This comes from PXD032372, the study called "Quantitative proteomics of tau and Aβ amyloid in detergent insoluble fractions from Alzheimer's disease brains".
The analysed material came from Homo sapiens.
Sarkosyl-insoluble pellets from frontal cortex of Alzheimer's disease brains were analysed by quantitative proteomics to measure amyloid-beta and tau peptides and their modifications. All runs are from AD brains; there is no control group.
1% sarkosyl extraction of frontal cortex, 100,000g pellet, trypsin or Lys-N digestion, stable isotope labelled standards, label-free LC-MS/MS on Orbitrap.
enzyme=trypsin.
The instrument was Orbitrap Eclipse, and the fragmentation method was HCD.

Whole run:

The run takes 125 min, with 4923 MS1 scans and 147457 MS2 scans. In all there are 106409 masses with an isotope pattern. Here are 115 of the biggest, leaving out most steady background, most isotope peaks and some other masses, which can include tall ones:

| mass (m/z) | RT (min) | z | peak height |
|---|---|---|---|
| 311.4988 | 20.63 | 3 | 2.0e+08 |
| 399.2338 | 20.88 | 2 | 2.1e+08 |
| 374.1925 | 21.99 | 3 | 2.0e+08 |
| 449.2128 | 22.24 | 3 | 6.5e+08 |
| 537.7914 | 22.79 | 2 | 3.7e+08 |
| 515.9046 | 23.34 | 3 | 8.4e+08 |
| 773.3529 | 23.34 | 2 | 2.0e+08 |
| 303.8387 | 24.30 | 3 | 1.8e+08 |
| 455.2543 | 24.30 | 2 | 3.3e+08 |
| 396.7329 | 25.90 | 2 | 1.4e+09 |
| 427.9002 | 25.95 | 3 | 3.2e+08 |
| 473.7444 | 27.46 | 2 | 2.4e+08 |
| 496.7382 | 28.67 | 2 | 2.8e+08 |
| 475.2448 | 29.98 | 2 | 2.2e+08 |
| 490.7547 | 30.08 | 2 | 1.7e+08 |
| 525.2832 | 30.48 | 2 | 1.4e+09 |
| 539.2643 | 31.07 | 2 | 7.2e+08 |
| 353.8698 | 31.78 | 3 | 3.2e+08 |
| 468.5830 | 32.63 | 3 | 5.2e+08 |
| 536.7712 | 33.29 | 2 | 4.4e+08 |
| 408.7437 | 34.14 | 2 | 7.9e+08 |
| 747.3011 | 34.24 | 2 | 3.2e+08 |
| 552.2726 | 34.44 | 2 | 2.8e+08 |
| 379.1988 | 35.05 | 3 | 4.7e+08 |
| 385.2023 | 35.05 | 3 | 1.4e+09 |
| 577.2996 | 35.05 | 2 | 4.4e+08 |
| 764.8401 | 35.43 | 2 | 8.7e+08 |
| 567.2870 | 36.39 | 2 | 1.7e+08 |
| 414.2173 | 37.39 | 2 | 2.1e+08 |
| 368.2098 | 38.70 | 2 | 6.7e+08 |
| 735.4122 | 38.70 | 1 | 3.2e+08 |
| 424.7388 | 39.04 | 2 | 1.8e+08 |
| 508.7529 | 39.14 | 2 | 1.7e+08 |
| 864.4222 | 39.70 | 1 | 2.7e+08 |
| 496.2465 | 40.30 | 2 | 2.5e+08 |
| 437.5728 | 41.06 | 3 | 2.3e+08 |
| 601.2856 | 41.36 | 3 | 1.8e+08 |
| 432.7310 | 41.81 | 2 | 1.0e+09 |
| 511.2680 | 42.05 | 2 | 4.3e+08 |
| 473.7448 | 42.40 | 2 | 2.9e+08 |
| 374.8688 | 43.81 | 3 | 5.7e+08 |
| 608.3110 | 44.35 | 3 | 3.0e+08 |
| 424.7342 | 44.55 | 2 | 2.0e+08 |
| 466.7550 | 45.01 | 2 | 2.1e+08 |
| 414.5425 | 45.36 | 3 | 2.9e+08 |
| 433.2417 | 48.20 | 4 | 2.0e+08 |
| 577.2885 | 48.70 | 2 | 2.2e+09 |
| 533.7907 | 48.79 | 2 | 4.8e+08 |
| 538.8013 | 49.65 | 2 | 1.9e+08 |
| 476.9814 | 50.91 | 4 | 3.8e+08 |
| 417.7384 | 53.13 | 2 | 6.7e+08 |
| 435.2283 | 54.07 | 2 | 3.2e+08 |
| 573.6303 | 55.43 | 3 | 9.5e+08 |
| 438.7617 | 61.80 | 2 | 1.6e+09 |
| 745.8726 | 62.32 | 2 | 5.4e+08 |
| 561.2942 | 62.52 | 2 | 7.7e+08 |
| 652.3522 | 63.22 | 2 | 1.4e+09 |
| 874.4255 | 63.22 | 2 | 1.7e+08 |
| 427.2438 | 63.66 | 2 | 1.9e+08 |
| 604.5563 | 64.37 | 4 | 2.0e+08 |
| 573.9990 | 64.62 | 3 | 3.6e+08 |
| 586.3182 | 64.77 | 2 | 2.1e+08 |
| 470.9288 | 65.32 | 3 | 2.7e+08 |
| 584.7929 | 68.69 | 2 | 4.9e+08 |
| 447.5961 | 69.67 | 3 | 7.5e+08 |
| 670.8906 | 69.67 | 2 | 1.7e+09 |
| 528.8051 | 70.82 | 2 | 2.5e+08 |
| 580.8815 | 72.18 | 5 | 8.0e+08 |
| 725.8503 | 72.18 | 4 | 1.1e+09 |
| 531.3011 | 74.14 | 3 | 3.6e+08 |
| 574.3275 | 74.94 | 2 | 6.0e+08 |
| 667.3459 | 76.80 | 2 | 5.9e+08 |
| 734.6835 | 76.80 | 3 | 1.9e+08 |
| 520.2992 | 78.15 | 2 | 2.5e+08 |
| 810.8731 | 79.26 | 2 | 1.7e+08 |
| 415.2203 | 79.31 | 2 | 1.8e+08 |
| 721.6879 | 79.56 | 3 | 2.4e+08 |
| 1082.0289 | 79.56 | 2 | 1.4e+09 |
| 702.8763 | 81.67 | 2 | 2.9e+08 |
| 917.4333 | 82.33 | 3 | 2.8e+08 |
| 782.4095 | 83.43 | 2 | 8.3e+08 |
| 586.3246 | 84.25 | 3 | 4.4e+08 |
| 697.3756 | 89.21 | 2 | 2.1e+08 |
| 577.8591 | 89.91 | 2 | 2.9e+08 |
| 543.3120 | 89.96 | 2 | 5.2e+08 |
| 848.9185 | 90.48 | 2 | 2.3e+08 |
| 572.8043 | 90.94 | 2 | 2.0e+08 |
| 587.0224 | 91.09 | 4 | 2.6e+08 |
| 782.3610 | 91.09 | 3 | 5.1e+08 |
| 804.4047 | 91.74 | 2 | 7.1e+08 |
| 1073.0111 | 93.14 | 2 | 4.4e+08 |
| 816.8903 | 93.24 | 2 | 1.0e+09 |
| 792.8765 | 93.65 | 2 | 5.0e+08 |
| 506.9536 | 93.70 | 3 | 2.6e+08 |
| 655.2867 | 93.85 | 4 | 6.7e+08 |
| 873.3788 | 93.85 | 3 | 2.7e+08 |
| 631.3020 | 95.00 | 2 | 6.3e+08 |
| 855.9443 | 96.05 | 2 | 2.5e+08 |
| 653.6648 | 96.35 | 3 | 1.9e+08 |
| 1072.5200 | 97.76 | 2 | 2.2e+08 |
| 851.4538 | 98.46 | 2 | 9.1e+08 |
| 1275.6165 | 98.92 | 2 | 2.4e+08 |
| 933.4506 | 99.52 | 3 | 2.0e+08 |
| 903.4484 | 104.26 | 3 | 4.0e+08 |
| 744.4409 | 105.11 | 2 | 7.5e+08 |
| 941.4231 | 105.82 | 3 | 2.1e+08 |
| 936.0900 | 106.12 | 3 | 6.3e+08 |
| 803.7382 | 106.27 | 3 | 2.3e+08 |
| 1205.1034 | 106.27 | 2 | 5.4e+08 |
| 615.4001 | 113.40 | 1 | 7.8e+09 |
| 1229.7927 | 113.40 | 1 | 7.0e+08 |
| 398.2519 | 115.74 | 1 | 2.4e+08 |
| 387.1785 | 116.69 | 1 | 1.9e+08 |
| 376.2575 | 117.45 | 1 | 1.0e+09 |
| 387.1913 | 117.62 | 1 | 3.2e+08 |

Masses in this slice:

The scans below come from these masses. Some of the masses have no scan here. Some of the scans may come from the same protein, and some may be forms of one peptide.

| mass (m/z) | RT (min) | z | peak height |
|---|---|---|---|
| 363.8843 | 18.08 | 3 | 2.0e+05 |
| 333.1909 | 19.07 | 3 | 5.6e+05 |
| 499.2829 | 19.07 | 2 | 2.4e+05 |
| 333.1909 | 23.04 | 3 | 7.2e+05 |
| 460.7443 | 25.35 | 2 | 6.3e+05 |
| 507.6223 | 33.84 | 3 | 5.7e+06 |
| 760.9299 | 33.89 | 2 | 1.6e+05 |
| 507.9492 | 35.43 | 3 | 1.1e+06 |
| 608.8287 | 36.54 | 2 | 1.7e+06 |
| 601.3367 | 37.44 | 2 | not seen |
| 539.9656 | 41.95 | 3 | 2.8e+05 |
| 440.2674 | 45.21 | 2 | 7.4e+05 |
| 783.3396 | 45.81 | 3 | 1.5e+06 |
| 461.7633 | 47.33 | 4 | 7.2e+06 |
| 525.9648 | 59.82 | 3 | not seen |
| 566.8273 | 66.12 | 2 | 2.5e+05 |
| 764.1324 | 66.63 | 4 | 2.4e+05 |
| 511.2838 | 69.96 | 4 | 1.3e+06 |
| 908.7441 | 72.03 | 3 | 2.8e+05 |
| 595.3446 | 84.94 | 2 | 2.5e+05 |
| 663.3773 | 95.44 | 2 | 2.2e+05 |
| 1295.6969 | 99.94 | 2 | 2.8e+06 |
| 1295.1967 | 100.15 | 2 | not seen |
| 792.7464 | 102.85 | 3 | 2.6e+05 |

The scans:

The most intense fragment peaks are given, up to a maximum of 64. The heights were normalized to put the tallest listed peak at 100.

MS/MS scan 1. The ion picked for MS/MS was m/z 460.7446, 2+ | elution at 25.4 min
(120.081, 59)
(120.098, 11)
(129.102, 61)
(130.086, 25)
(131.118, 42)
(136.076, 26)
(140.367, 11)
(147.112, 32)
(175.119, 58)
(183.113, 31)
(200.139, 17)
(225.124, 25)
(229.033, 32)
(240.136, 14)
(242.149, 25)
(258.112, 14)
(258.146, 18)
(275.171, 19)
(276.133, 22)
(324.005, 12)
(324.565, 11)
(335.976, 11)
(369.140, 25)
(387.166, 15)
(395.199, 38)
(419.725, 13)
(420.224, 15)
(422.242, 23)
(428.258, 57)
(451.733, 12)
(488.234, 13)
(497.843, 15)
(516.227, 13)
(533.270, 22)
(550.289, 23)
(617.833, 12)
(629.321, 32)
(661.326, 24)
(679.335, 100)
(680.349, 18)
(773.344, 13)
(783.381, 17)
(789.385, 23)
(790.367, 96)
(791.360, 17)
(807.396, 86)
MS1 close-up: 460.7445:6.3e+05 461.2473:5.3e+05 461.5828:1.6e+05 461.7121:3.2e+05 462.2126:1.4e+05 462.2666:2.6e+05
Proposed sequence: IQEQFQK (confidence 99%)
Ion assignments:
m/z 120.081: imm F
m/z 129.102: y1-H2O
m/z 130.086: y1-NH3
m/z 147.112: y1
m/z 225.124: b2-NH3
m/z 242.149: b2
m/z 258.146: y2-NH3
m/z 275.171: y2
m/z 276.133: int. QF
m/z 395.199: y6-H2O++
m/z 422.242: y3
m/z 533.270: y4-NH3
m/z 661.326: y5-H2O
m/z 679.335: y5
m/z 789.385: y6-H2O
m/z 790.367: y6-NH3
m/z 807.396: y6

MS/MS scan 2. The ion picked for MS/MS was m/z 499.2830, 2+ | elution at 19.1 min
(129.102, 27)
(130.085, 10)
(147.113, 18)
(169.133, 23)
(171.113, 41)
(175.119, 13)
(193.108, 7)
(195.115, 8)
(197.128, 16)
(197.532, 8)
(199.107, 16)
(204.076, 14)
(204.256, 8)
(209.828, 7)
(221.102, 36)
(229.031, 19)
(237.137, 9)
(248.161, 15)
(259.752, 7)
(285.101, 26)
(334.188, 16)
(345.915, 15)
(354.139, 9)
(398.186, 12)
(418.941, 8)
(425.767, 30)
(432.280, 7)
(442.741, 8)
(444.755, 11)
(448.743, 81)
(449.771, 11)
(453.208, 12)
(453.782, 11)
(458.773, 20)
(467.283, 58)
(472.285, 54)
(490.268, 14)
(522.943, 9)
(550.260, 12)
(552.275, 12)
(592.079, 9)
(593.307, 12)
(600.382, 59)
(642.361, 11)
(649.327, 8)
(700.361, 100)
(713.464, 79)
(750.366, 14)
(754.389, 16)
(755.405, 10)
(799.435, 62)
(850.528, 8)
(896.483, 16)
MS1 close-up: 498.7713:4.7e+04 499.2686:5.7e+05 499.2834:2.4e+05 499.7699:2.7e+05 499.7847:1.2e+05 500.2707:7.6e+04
Proposed sequence: M[+15.9949]HLKPISR (confidence 99%)
Ion assignments:
m/z 175.119: y1
m/z 221.102: b2-CH4SO
m/z 285.101: b2
m/z 334.188: b3-CH4SO
m/z 398.186: b3
m/z 425.767: y7++
m/z 467.283: precursor-CH4SO++
m/z 472.285: y4
m/z 600.382: y5
m/z 713.464: y6
m/z 850.528: y7

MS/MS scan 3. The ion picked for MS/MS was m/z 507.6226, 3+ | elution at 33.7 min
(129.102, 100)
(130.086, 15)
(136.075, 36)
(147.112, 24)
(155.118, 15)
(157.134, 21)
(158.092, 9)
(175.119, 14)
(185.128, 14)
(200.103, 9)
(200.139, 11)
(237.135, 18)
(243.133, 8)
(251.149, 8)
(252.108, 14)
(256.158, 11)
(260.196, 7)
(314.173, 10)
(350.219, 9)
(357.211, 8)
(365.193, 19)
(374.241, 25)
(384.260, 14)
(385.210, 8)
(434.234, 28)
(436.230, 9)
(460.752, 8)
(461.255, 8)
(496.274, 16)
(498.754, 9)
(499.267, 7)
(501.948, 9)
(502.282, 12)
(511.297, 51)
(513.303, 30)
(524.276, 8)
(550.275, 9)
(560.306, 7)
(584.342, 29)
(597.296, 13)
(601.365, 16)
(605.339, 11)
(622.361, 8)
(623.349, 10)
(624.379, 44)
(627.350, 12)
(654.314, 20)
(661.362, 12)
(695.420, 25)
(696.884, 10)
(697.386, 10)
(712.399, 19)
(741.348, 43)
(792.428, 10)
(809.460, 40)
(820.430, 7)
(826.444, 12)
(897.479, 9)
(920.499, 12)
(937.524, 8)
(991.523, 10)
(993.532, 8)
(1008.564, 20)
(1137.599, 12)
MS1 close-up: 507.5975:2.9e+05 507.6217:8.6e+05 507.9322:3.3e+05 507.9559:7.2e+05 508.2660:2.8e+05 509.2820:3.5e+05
Proposed sequence: KAALEAQNALHNIK (confidence 99%)
Ion assignments:
m/z 129.102: y1-H2O
m/z 130.086: y1-NH3
m/z 147.112: y1
m/z 157.134: int. AL-CO
m/z 185.128: int. AL
m/z 200.103: int. AQ
m/z 200.139: b2
m/z 243.133: int. LE
m/z 251.149: int. LH
m/z 252.108: int. HN
m/z 260.196: y2
m/z 314.173: int. ALE
m/z 357.211: y3-NH3
m/z 365.193: int. LHN
m/z 374.241: y3
m/z 384.260: b4
m/z 385.210: int. AALE
m/z 436.230: int. NALH
m/z 460.752: y8-NH3++
m/z 461.255: y8-NH3++ M+1
m/z 496.274: b5-NH3
m/z 501.948: precursor-NH3+++
m/z 502.282: precursor-NH3+++ M+1
m/z 511.297: y4
m/z 513.303: b5
m/z 560.306: y10-H2O++
m/z 584.342: b6
m/z 624.379: y5
m/z 661.362: y12++
m/z 695.420: y6
m/z 696.884: y13++
m/z 697.386: y13++ M+1
m/z 712.399: b7
m/z 792.428: y7-NH3
m/z 809.460: y7
m/z 826.444: b8
m/z 897.479: b9
m/z 920.499: y8-NH3
m/z 937.524: y8
m/z 991.523: y9-NH3
m/z 993.532: b10-NH3
m/z 1008.564: y9
m/z 1137.599: y10

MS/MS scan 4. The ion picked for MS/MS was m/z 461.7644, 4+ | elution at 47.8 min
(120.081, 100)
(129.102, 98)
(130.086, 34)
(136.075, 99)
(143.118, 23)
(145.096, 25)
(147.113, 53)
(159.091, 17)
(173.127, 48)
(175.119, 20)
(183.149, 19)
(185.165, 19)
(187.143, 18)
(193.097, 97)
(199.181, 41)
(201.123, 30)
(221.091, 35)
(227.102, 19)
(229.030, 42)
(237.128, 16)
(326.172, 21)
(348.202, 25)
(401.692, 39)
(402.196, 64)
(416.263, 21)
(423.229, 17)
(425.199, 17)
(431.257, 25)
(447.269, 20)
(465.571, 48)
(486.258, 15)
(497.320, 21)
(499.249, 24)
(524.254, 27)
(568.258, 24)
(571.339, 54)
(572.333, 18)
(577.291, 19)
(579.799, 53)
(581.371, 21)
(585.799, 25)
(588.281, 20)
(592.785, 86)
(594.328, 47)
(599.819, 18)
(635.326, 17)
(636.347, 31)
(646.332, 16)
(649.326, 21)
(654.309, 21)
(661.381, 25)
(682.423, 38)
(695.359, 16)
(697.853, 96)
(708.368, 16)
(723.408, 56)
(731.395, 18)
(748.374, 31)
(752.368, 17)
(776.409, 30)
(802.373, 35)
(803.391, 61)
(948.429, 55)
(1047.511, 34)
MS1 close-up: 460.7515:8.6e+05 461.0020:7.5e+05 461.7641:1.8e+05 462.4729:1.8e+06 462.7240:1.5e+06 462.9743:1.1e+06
Proposed sequence: unknown

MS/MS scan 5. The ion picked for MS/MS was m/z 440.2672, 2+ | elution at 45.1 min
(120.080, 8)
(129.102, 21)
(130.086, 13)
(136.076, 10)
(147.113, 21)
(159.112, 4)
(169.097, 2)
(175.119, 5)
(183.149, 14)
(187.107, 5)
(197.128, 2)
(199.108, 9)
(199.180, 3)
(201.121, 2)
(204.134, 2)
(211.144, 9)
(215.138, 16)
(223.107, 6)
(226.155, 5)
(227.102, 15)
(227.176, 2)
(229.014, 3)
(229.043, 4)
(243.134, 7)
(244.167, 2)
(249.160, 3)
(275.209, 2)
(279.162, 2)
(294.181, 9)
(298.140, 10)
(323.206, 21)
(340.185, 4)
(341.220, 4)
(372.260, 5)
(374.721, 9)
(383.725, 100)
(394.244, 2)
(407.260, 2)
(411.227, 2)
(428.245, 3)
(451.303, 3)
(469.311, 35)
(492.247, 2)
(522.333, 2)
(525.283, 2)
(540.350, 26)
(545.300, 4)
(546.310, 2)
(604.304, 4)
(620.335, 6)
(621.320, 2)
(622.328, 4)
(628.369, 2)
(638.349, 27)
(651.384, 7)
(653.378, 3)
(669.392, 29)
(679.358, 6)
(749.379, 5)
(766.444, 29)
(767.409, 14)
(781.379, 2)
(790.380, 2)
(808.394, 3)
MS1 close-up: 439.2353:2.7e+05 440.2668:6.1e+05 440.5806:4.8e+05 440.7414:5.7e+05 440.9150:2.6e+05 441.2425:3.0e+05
Proposed sequence: APELPKPK (confidence 98%)
Ion assignments:
m/z 129.102: y1-H2O
m/z 130.086: y1-NH3
m/z 147.113: y1
m/z 169.097: b2
m/z 226.155: y2-H2O
m/z 244.167: y2
m/z 298.140: b3
m/z 372.260: y3
m/z 411.227: b4
m/z 451.303: y4-H2O
m/z 469.311: y4

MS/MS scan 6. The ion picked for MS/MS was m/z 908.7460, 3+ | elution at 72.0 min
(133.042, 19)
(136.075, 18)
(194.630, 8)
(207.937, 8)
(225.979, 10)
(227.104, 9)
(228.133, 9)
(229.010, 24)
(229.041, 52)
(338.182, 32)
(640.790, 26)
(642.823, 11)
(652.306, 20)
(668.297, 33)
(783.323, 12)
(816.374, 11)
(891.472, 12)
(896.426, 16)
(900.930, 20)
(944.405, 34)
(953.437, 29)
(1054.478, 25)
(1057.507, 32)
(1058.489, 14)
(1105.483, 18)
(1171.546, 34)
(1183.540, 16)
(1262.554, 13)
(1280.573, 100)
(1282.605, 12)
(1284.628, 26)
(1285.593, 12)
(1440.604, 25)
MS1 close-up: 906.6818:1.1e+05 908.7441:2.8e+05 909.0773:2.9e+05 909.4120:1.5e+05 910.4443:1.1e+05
Proposed sequence: VSHQAEYELNIC[+57.0215]PETGLDSQDYR (confidence 99%)
Ion assignments:
m/z 133.042: imm C(cam)
m/z 136.075: imm Y
m/z 227.104: y3++
m/z 228.133: int. LN
m/z 338.182: y2
m/z 640.790: y11++
m/z 642.823: b11++
m/z 652.306: b6
m/z 668.297: y5
m/z 783.323: y6
m/z 896.426: y7
m/z 944.405: b8
m/z 953.437: y8
m/z 1054.478: y9
m/z 1057.507: b9
m/z 1171.546: b10
m/z 1183.540: y10
m/z 1262.554: y11-H2O
m/z 1280.573: y11
m/z 1284.628: b11
m/z 1440.604: y12

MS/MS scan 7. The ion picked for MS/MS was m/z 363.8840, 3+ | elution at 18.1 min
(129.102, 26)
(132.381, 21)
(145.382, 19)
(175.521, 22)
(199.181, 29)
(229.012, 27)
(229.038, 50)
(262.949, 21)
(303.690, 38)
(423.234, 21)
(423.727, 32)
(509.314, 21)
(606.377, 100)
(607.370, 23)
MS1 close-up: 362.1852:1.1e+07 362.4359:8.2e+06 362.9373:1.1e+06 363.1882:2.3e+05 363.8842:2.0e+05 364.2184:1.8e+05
Proposed sequence: IIQEPPHKK (confidence 65%); something else (confidence 35%)
Ion assignments:
m/z 129.102: y1-H2O
m/z 199.181: a2
m/z 303.690: y5++
m/z 423.234: y7-H2O++
m/z 423.727: y7-NH3++
m/z 509.314: y4
m/z 606.377: y5

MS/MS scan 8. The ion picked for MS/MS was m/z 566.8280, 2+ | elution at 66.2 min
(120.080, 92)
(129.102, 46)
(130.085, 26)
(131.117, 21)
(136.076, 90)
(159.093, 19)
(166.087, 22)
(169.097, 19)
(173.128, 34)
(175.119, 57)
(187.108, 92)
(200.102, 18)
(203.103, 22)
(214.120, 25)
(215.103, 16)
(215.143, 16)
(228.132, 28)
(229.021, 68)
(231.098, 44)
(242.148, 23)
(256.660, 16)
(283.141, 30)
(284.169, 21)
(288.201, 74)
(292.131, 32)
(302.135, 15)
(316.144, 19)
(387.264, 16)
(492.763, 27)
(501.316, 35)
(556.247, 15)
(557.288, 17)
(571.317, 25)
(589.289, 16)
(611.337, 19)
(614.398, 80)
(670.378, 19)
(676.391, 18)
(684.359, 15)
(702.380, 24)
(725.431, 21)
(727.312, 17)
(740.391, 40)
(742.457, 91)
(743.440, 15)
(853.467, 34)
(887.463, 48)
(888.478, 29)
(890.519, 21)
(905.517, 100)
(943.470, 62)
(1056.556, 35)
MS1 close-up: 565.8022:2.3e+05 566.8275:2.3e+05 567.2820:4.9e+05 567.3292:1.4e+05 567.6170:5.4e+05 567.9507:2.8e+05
Proposed sequence: GAVYQINVLR (confidence 99%)
Ion assignments:
m/z 136.076: imm Y
m/z 175.119: y1
m/z 228.132: b3
m/z 288.201: y2
m/z 387.264: y3
m/z 501.316: y4
m/z 614.398: y5
m/z 725.431: y6-NH3
m/z 742.457: y6
m/z 888.478: y7-NH3
m/z 905.517: y7

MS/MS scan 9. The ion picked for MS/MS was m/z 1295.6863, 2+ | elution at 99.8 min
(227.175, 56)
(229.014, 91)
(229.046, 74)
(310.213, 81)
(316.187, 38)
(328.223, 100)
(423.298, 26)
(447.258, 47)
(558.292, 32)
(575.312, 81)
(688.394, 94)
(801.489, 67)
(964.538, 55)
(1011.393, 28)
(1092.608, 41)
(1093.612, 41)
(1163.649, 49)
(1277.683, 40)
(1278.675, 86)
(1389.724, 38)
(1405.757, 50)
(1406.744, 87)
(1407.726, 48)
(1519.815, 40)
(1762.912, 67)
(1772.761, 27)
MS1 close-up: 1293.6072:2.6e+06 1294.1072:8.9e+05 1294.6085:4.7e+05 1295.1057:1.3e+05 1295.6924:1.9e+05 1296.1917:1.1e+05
Proposed sequence: IITITGTQDQIQN[+0.9840]AQYLLQNSVK (confidence 85%); IITITGTQDQIQ[+0.9840]NAQYLLQNSVK (confidence 10%)
Too few site-determining ions to place the modification firmly.
Ion assignments (best match):
m/z 227.175: b2
m/z 310.213: b3-H2O
m/z 316.187: y3-NH3
m/z 328.223: b3
m/z 423.298: b4-H2O
m/z 447.258: y4
m/z 558.292: y5-NH3
m/z 575.312: y5
m/z 688.394: y6
m/z 801.489: y7
m/z 964.538: y8
m/z 1092.608: y9
m/z 1093.612: y9 M+1
m/z 1163.649: y10
m/z 1278.675: y11
m/z 1389.724: y12-NH3
m/z 1406.744: y12
m/z 1519.815: y13
m/z 1762.912: y15

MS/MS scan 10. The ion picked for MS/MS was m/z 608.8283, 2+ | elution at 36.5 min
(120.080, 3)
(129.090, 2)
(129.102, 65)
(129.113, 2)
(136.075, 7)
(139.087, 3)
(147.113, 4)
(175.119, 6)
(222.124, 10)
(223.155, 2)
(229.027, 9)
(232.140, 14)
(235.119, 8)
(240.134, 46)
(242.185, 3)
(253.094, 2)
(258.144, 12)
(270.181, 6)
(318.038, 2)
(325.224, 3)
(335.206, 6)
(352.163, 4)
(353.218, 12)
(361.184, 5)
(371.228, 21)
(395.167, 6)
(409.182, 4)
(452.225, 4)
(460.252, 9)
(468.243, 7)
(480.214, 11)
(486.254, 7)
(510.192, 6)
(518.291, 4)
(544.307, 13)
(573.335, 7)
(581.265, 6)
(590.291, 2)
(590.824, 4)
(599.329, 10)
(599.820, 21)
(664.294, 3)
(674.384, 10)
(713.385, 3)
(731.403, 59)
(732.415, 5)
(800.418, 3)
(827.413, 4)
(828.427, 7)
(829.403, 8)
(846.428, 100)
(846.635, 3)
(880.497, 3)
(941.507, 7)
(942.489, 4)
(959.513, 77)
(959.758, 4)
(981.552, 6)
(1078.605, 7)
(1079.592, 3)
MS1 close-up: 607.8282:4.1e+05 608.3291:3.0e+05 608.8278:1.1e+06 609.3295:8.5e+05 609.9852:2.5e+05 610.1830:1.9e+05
Proposed sequence: EKLDQVISER (confidence 60%); KELDQVISER (confidence 10%); something else (confidence 30%)
These differ by one swap of neighbours.
Ion assignments (best match):
m/z 129.113: imm R
m/z 175.119: y1
m/z 240.134: b2-H2O
m/z 242.185: int. KL
m/z 258.144: b2
m/z 353.218: b3-H2O
m/z 371.228: b3
m/z 468.243: b4-H2O
m/z 486.254: b4
m/z 544.307: y9++
m/z 599.820: precursor-H2O++
m/z 713.385: b6
m/z 731.403: y6
m/z 829.403: y7-NH3
m/z 846.428: y7
m/z 941.507: y8-H2O
m/z 942.489: y8-NH3
m/z 959.513: y8

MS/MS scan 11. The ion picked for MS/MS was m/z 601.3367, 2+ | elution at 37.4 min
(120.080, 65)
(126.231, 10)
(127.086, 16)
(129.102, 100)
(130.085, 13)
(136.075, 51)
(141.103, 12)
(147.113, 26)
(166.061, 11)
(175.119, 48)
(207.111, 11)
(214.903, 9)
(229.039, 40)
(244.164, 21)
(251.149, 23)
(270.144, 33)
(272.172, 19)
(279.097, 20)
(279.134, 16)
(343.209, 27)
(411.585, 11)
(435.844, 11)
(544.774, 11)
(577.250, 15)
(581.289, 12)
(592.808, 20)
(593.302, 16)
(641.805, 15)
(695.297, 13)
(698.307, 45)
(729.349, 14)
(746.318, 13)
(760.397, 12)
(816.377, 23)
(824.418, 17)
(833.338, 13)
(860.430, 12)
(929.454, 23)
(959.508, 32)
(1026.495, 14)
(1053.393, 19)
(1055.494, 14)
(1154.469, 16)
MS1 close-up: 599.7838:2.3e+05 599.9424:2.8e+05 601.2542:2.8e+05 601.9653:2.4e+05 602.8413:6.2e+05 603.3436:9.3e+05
Proposed sequence: unknown

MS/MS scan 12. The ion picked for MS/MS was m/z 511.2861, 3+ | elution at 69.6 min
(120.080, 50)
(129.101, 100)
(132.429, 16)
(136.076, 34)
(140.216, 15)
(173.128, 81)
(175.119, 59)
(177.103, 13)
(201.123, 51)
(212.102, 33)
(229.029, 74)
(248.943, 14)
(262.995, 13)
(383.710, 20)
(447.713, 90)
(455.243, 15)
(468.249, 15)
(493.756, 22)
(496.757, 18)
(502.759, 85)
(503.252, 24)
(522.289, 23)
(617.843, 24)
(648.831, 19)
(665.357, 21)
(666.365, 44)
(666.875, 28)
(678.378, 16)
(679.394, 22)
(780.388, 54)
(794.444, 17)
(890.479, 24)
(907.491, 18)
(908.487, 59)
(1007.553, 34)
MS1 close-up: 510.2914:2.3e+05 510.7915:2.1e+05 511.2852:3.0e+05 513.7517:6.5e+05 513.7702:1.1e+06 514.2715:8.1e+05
Proposed sequence: SIPNIVKDDLYVR (confidence 99%)
Ion assignments:
m/z 136.076: imm Y
m/z 173.128: a2
m/z 175.119: y1
m/z 201.123: b2
m/z 617.843: y10++
m/z 665.357: y5
m/z 666.365: y11++
m/z 780.388: y6
m/z 890.479: y7-H2O
m/z 908.487: y7
m/z 1007.553: y8

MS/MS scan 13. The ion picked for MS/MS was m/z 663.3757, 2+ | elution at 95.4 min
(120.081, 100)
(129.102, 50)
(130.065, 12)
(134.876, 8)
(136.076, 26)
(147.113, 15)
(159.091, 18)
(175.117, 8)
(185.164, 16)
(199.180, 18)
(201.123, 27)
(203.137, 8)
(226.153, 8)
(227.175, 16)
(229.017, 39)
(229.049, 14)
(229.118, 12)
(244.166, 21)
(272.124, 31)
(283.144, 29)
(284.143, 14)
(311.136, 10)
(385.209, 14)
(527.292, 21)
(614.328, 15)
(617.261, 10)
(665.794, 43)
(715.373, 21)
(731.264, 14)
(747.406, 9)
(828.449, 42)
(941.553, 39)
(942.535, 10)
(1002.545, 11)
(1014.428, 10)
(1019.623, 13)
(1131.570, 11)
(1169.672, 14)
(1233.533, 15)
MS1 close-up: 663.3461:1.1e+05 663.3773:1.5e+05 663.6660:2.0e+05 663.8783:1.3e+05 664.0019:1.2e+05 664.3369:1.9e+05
Proposed sequence: GVDILLTSPWPK (confidence 99%)
Ion assignments:
m/z 129.102: a2
m/z 147.113: y1
m/z 159.091: imm W
m/z 226.153: y2-H2O
m/z 244.166: y2
m/z 272.124: b3
m/z 385.209: b4
m/z 527.292: y4
m/z 614.328: y5
m/z 715.373: y6
m/z 828.449: y7
m/z 941.553: y8
m/z 1169.672: y10

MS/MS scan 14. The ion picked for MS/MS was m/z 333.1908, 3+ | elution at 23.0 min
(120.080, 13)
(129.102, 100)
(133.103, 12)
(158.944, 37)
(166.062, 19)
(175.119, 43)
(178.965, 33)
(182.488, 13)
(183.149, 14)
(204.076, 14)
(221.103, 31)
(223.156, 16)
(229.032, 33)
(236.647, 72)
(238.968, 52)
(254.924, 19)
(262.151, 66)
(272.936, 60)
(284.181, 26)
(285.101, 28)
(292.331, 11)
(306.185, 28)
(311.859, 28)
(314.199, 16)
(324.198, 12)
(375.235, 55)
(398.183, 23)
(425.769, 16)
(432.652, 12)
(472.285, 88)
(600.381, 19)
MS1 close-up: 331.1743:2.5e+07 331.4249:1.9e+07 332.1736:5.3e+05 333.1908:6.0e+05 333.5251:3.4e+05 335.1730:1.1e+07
Same neutral mass as scan 2, in a different charge state, but 4 min later. Recurring here: scan 2's b2, b3, y1, y4, y5 and y7++.
Proposed sequence: M[+15.9949]HLKPISR (confidence 99%)
Ion assignments:
m/z 175.119: y1
m/z 221.103: b2-CH4SO
m/z 236.647: y4++
m/z 262.151: y2
m/z 284.181: y7+++
m/z 285.101: b2
m/z 311.859: precursor-CH4SO+++
m/z 375.235: y3
m/z 398.183: b3
m/z 425.769: y7++
m/z 472.285: y4
m/z 600.381: y5

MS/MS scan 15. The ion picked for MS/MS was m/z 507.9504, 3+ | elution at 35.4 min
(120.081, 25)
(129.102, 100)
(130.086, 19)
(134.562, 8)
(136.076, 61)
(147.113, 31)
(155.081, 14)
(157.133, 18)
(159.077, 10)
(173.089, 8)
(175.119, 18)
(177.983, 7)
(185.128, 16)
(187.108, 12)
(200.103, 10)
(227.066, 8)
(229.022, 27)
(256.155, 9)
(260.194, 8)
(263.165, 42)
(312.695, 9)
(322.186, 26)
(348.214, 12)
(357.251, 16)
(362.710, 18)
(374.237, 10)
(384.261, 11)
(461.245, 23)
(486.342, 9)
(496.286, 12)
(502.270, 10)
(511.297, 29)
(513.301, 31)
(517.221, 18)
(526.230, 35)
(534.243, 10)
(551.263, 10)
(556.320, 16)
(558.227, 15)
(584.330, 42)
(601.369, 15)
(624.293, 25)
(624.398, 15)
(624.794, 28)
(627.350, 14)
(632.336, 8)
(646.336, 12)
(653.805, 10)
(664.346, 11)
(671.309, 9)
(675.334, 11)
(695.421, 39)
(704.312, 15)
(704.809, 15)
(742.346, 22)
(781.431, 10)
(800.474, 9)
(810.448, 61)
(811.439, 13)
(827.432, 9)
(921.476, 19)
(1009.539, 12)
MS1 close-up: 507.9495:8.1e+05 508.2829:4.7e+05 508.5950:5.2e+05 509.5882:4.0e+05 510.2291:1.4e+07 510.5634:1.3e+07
Relative to scan 3, this peptide measures about 0.98 Da heavier. The peaks in common include that scan's b4, b5, b6, y1, y2, y3, y4 and y6. Moved by the same mass: that scan's b8 to 827.432, y7 to 810.448, y9 to 1009.539.
Proposed sequence: KAALEAQN[+0.9840]ALHNIK (confidence 99%)
Ion assignments:
m/z 129.102: y1-H2O
m/z 130.086: y1-NH3
m/z 147.113: y1
m/z 256.155: y4++
m/z 260.194: y2
m/z 312.695: y5++
m/z 322.186: int. ALH
m/z 348.214: y6++
m/z 374.237: y3
m/z 384.261: b4
m/z 461.245: y8-NH3++
m/z 496.286: b5-NH3
m/z 502.270: precursor-NH3+++
m/z 511.297: y4
m/z 513.301: b5
m/z 584.330: b6
m/z 695.421: y6
m/z 810.448: y7
m/z 827.432: b8
m/z 921.476: y8-NH3
m/z 1009.539: y9

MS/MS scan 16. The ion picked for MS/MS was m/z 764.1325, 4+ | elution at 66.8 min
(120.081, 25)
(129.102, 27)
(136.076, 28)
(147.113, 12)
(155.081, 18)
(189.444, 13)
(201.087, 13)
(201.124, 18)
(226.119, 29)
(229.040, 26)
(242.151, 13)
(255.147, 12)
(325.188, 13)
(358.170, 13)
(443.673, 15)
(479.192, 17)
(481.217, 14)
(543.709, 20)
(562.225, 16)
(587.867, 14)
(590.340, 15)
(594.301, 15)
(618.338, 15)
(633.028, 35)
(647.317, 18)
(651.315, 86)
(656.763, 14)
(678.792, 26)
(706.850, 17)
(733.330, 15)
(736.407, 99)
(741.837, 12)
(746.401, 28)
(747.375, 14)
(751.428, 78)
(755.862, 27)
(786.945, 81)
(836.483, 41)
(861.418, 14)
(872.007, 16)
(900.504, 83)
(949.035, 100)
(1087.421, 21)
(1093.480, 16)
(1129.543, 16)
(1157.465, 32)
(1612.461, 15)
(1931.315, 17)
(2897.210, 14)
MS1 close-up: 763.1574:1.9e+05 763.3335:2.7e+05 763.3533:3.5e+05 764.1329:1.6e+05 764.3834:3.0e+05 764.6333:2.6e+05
Proposed sequence: EM[+15.9949]AHGSQEAEAPGAVAGAAEVPREPPILPR (confidence 90%)
Ion assignments:
m/z 226.119: int. APG
m/z 242.151: int. AVA
m/z 255.147: y2-NH3
m/z 325.188: int. PGAV
m/z 443.673: b8++
m/z 479.192: b9++
m/z 543.709: b10++
m/z 633.028: y19+++
m/z 751.428: y14++
m/z 786.945: y15++
m/z 836.483: y16++
m/z 872.007: y17++
m/z 900.504: y18++
m/z 949.035: y19++
m/z 1157.465: b11

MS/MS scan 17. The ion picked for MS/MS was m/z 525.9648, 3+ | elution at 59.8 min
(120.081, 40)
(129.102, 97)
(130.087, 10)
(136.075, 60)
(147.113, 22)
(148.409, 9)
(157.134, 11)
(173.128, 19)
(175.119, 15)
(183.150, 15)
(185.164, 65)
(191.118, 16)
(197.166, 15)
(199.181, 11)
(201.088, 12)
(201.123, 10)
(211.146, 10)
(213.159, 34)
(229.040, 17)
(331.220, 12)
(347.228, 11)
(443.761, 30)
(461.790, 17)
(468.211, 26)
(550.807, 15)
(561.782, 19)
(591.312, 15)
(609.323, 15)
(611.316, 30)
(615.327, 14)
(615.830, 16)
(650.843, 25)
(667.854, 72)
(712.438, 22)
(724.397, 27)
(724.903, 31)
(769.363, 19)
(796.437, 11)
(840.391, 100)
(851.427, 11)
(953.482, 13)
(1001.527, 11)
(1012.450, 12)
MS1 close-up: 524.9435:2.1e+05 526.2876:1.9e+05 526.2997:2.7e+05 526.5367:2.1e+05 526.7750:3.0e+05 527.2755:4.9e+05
Proposed sequence: KLIVAYVDDLDRR (confidence 95%)
Ion assignments:
m/z 136.075: imm Y
m/z 175.119: y1
m/z 331.220: y2
m/z 561.782: y9++
m/z 611.316: y10++
m/z 667.854: y11++
m/z 724.397: y12++
m/z 724.903: y12++ M+1
Further peaks fit a co-eluting peptide: VIAC[+57.0215]FDSLK (2+), giving y1 147.113, b2 213.159, y3 347.228, y5 609.323, y7 840.391, y8 953.482

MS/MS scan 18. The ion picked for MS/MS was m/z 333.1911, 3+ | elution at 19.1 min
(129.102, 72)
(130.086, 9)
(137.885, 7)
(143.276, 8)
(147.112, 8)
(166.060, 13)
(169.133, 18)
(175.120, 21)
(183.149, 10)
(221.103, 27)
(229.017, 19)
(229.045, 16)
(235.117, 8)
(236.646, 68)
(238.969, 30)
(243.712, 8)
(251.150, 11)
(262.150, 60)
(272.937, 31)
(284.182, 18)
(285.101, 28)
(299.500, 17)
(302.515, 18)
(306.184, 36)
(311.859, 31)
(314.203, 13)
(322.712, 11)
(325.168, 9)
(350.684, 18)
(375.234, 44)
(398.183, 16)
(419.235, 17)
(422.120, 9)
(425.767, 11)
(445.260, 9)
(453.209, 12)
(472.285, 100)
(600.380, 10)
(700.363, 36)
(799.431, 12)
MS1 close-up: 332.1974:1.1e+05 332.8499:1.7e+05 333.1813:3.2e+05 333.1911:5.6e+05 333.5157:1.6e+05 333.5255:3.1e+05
Same neutral mass as scan 2, at another charge and at about the same time. Recurring here: scan 2's b2, b3, y1, y4, y5 and y7++.
Proposed sequence: M[+15.9949]HLKPISR (confidence 99%)
Ion assignments:
m/z 175.120: y1
m/z 221.103: b2-CH4SO
m/z 236.646: y4++
m/z 262.150: y2
m/z 285.101: b2
m/z 311.859: precursor-CH4SO+++
m/z 375.234: y3
m/z 398.183: b3
m/z 425.767: y7++
m/z 472.285: y4
m/z 600.380: y5

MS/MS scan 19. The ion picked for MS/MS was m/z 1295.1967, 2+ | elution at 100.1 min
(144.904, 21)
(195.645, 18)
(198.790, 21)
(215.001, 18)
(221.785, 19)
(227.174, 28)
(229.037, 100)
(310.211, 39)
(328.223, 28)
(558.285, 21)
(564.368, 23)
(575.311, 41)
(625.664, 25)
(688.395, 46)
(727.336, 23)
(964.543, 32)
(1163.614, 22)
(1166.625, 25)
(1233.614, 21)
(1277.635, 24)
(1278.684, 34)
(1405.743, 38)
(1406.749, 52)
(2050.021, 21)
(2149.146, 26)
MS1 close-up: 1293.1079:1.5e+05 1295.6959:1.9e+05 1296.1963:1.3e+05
Relative to scan 9, this peptide measures about 0.98 Da lighter. Recurring here: scan 9's b2, b3, y5, y6 and y8. Shifted by that mass: scan 9's y12 to 1405.743.
Proposed sequence: IITITGTQDQIQNAQYLLQNSVK (confidence 90%)
Ion assignments:
m/z 227.174: b2
m/z 310.211: b3-H2O
m/z 328.223: b3
m/z 558.285: y5-NH3
m/z 575.311: y5
m/z 688.395: y6
m/z 964.543: y8
m/z 1166.625: b11-H2O
m/z 1405.743: y12
m/z 1406.749: y12 M+1

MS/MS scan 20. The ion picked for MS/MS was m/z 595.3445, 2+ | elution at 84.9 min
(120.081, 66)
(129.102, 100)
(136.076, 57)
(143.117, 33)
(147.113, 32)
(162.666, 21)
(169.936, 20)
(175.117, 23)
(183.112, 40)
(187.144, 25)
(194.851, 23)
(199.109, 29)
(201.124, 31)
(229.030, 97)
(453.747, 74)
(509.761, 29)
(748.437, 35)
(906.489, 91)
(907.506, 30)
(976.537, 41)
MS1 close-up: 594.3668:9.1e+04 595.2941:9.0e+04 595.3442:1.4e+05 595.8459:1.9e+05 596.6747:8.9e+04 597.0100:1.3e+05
Proposed sequence: unidentified

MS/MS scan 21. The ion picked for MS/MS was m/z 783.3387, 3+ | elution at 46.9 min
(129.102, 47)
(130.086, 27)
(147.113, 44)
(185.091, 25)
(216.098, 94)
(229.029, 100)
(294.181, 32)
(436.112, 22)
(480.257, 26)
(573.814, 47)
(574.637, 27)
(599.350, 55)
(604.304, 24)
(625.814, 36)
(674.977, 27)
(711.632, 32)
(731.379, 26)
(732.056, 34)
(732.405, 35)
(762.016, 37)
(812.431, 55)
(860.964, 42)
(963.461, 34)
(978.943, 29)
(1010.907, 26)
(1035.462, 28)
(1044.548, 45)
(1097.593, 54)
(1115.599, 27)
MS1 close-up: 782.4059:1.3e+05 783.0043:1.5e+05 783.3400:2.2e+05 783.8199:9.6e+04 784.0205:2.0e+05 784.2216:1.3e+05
Proposed sequence: not identified

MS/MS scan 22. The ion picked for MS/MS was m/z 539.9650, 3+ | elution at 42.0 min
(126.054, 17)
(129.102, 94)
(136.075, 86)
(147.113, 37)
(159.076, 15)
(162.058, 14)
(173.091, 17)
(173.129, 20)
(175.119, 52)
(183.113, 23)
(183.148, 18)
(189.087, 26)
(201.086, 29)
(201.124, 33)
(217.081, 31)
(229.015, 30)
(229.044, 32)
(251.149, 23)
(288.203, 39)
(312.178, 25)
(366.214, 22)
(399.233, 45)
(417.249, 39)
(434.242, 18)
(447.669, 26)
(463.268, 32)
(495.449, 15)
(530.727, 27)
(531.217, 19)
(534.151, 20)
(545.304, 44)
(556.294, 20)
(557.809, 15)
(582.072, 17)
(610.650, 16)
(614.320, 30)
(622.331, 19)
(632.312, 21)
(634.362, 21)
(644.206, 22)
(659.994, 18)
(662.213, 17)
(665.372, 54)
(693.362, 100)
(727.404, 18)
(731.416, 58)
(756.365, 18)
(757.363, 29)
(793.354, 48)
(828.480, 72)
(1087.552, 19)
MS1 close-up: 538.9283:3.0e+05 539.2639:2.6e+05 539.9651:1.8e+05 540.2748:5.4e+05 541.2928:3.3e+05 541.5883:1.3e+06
Proposed sequence: ERAPPAAPPPPPAPPR (confidence 90%)
Ion assignments:
m/z 175.119: y1
m/z 366.214: y7++
m/z 434.242: int. PPAAP
m/z 463.268: y9++
m/z 622.331: b6
m/z 634.362: y6
m/z 665.372: a7
m/z 693.362: b7
m/z 731.416: y7
m/z 828.480: y8

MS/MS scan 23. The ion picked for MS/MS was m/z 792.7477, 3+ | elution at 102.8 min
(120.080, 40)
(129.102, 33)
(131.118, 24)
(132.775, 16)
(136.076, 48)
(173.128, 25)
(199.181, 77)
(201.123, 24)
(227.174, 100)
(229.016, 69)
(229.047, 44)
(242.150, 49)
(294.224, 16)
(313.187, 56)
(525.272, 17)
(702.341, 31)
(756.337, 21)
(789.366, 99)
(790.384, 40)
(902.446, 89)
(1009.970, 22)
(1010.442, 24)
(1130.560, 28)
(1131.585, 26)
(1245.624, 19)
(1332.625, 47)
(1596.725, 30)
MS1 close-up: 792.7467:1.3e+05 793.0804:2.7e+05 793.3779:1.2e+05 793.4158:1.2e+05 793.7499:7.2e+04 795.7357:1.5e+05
Proposed sequence: LLLQALQTYSDDILSSETHTK (confidence 90%)
Ion assignments:
m/z 129.102: y1-H2O
m/z 136.076: imm Y
m/z 173.128: int. LS-CO
m/z 199.181: a2
m/z 201.123: int. LS
m/z 227.174: b2
m/z 242.150: int. LQ
m/z 313.187: int. LQA
m/z 702.341: y6
m/z 789.366: y7
m/z 902.446: y8
m/z 1009.970: y18-H2O++
m/z 1130.560: y10
m/z 1332.625: y12
m/z 1596.725: y14

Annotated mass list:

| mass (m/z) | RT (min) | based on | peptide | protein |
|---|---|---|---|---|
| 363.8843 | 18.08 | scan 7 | IIQEPPHKK (uncertain) | TCERG1, if the peptide is right |
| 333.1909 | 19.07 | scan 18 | M[+15.9949]HLKPISR | U2AF1 |
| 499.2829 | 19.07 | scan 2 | M[+15.9949]HLKPISR | U2AF1 |
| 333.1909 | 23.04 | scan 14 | M[+15.9949]HLKPISR | U2AF1 |
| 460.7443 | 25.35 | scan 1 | IQEQFQK | NUDCD3 |
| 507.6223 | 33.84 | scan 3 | KAALEAQNALHNIK | CELF2 |
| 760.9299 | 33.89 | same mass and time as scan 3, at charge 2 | KAALEAQNALHNIK | CELF2 |
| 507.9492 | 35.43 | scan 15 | KAALEAQN[+0.9840]ALHNIK | CELF2 |
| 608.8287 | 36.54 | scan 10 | EKLDQVISER (uncertain) | - |
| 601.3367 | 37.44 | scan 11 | not assigned | - |
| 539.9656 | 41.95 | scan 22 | ERAPPAAPPPPPAPPR | FAM171A2 |
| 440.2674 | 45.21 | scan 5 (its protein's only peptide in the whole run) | APELPKPK | ZFAND5 (rests on one peptide) |
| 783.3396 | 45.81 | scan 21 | not assigned | - |
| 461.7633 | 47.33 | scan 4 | not assigned | - |
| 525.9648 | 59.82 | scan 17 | KLIVAYVDDLDRR | TCERG1 |
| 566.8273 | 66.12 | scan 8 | GAVYQINVLR | CELF2 |
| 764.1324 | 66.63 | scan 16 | EM[+15.9949]AHGSQEAEAPGAVAGAAEVPREPPILPR | NUDCD3 |
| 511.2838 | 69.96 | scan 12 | SIPNIVKDDLYVR | LMO7 |
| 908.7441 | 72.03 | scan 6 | VSHQAEYELNIC[+57.0215]PETGLDSQDYR | DEF8 |
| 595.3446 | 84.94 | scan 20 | not assigned | - |
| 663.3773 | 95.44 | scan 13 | GVDILLTSPWPK | CWF19L1 |
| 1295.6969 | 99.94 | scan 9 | IITITGTQDQIQN[+0.9840]AQYLLQNSVK (site uncertain) | HNRNPK |
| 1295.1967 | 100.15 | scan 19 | IITITGTQDQIQNAQYLLQNSVK | HNRNPK |
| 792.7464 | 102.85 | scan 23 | LLLQALQTYSDDILSSETHTK | LMO7 |

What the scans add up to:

- Scans 1 and 16: 2 peptides of NudC domain-containing protein 3 (NUDCD3, Q8IVD9). These scans cover residues 141-177 of its 361 residues.
- Scans 3, 8 and 15: 2 peptides of CUGBP Elav-like family member 2 (CELF2, O95319). These scans cover residues 64-73 and 94-107 of its 508 residues.
- Scans 12 and 23: 2 peptides of LIM domain only protein 7 (LMO7, Q8WWI1). These scans cover residues 392-404 and 454-474 of its 1683 residues.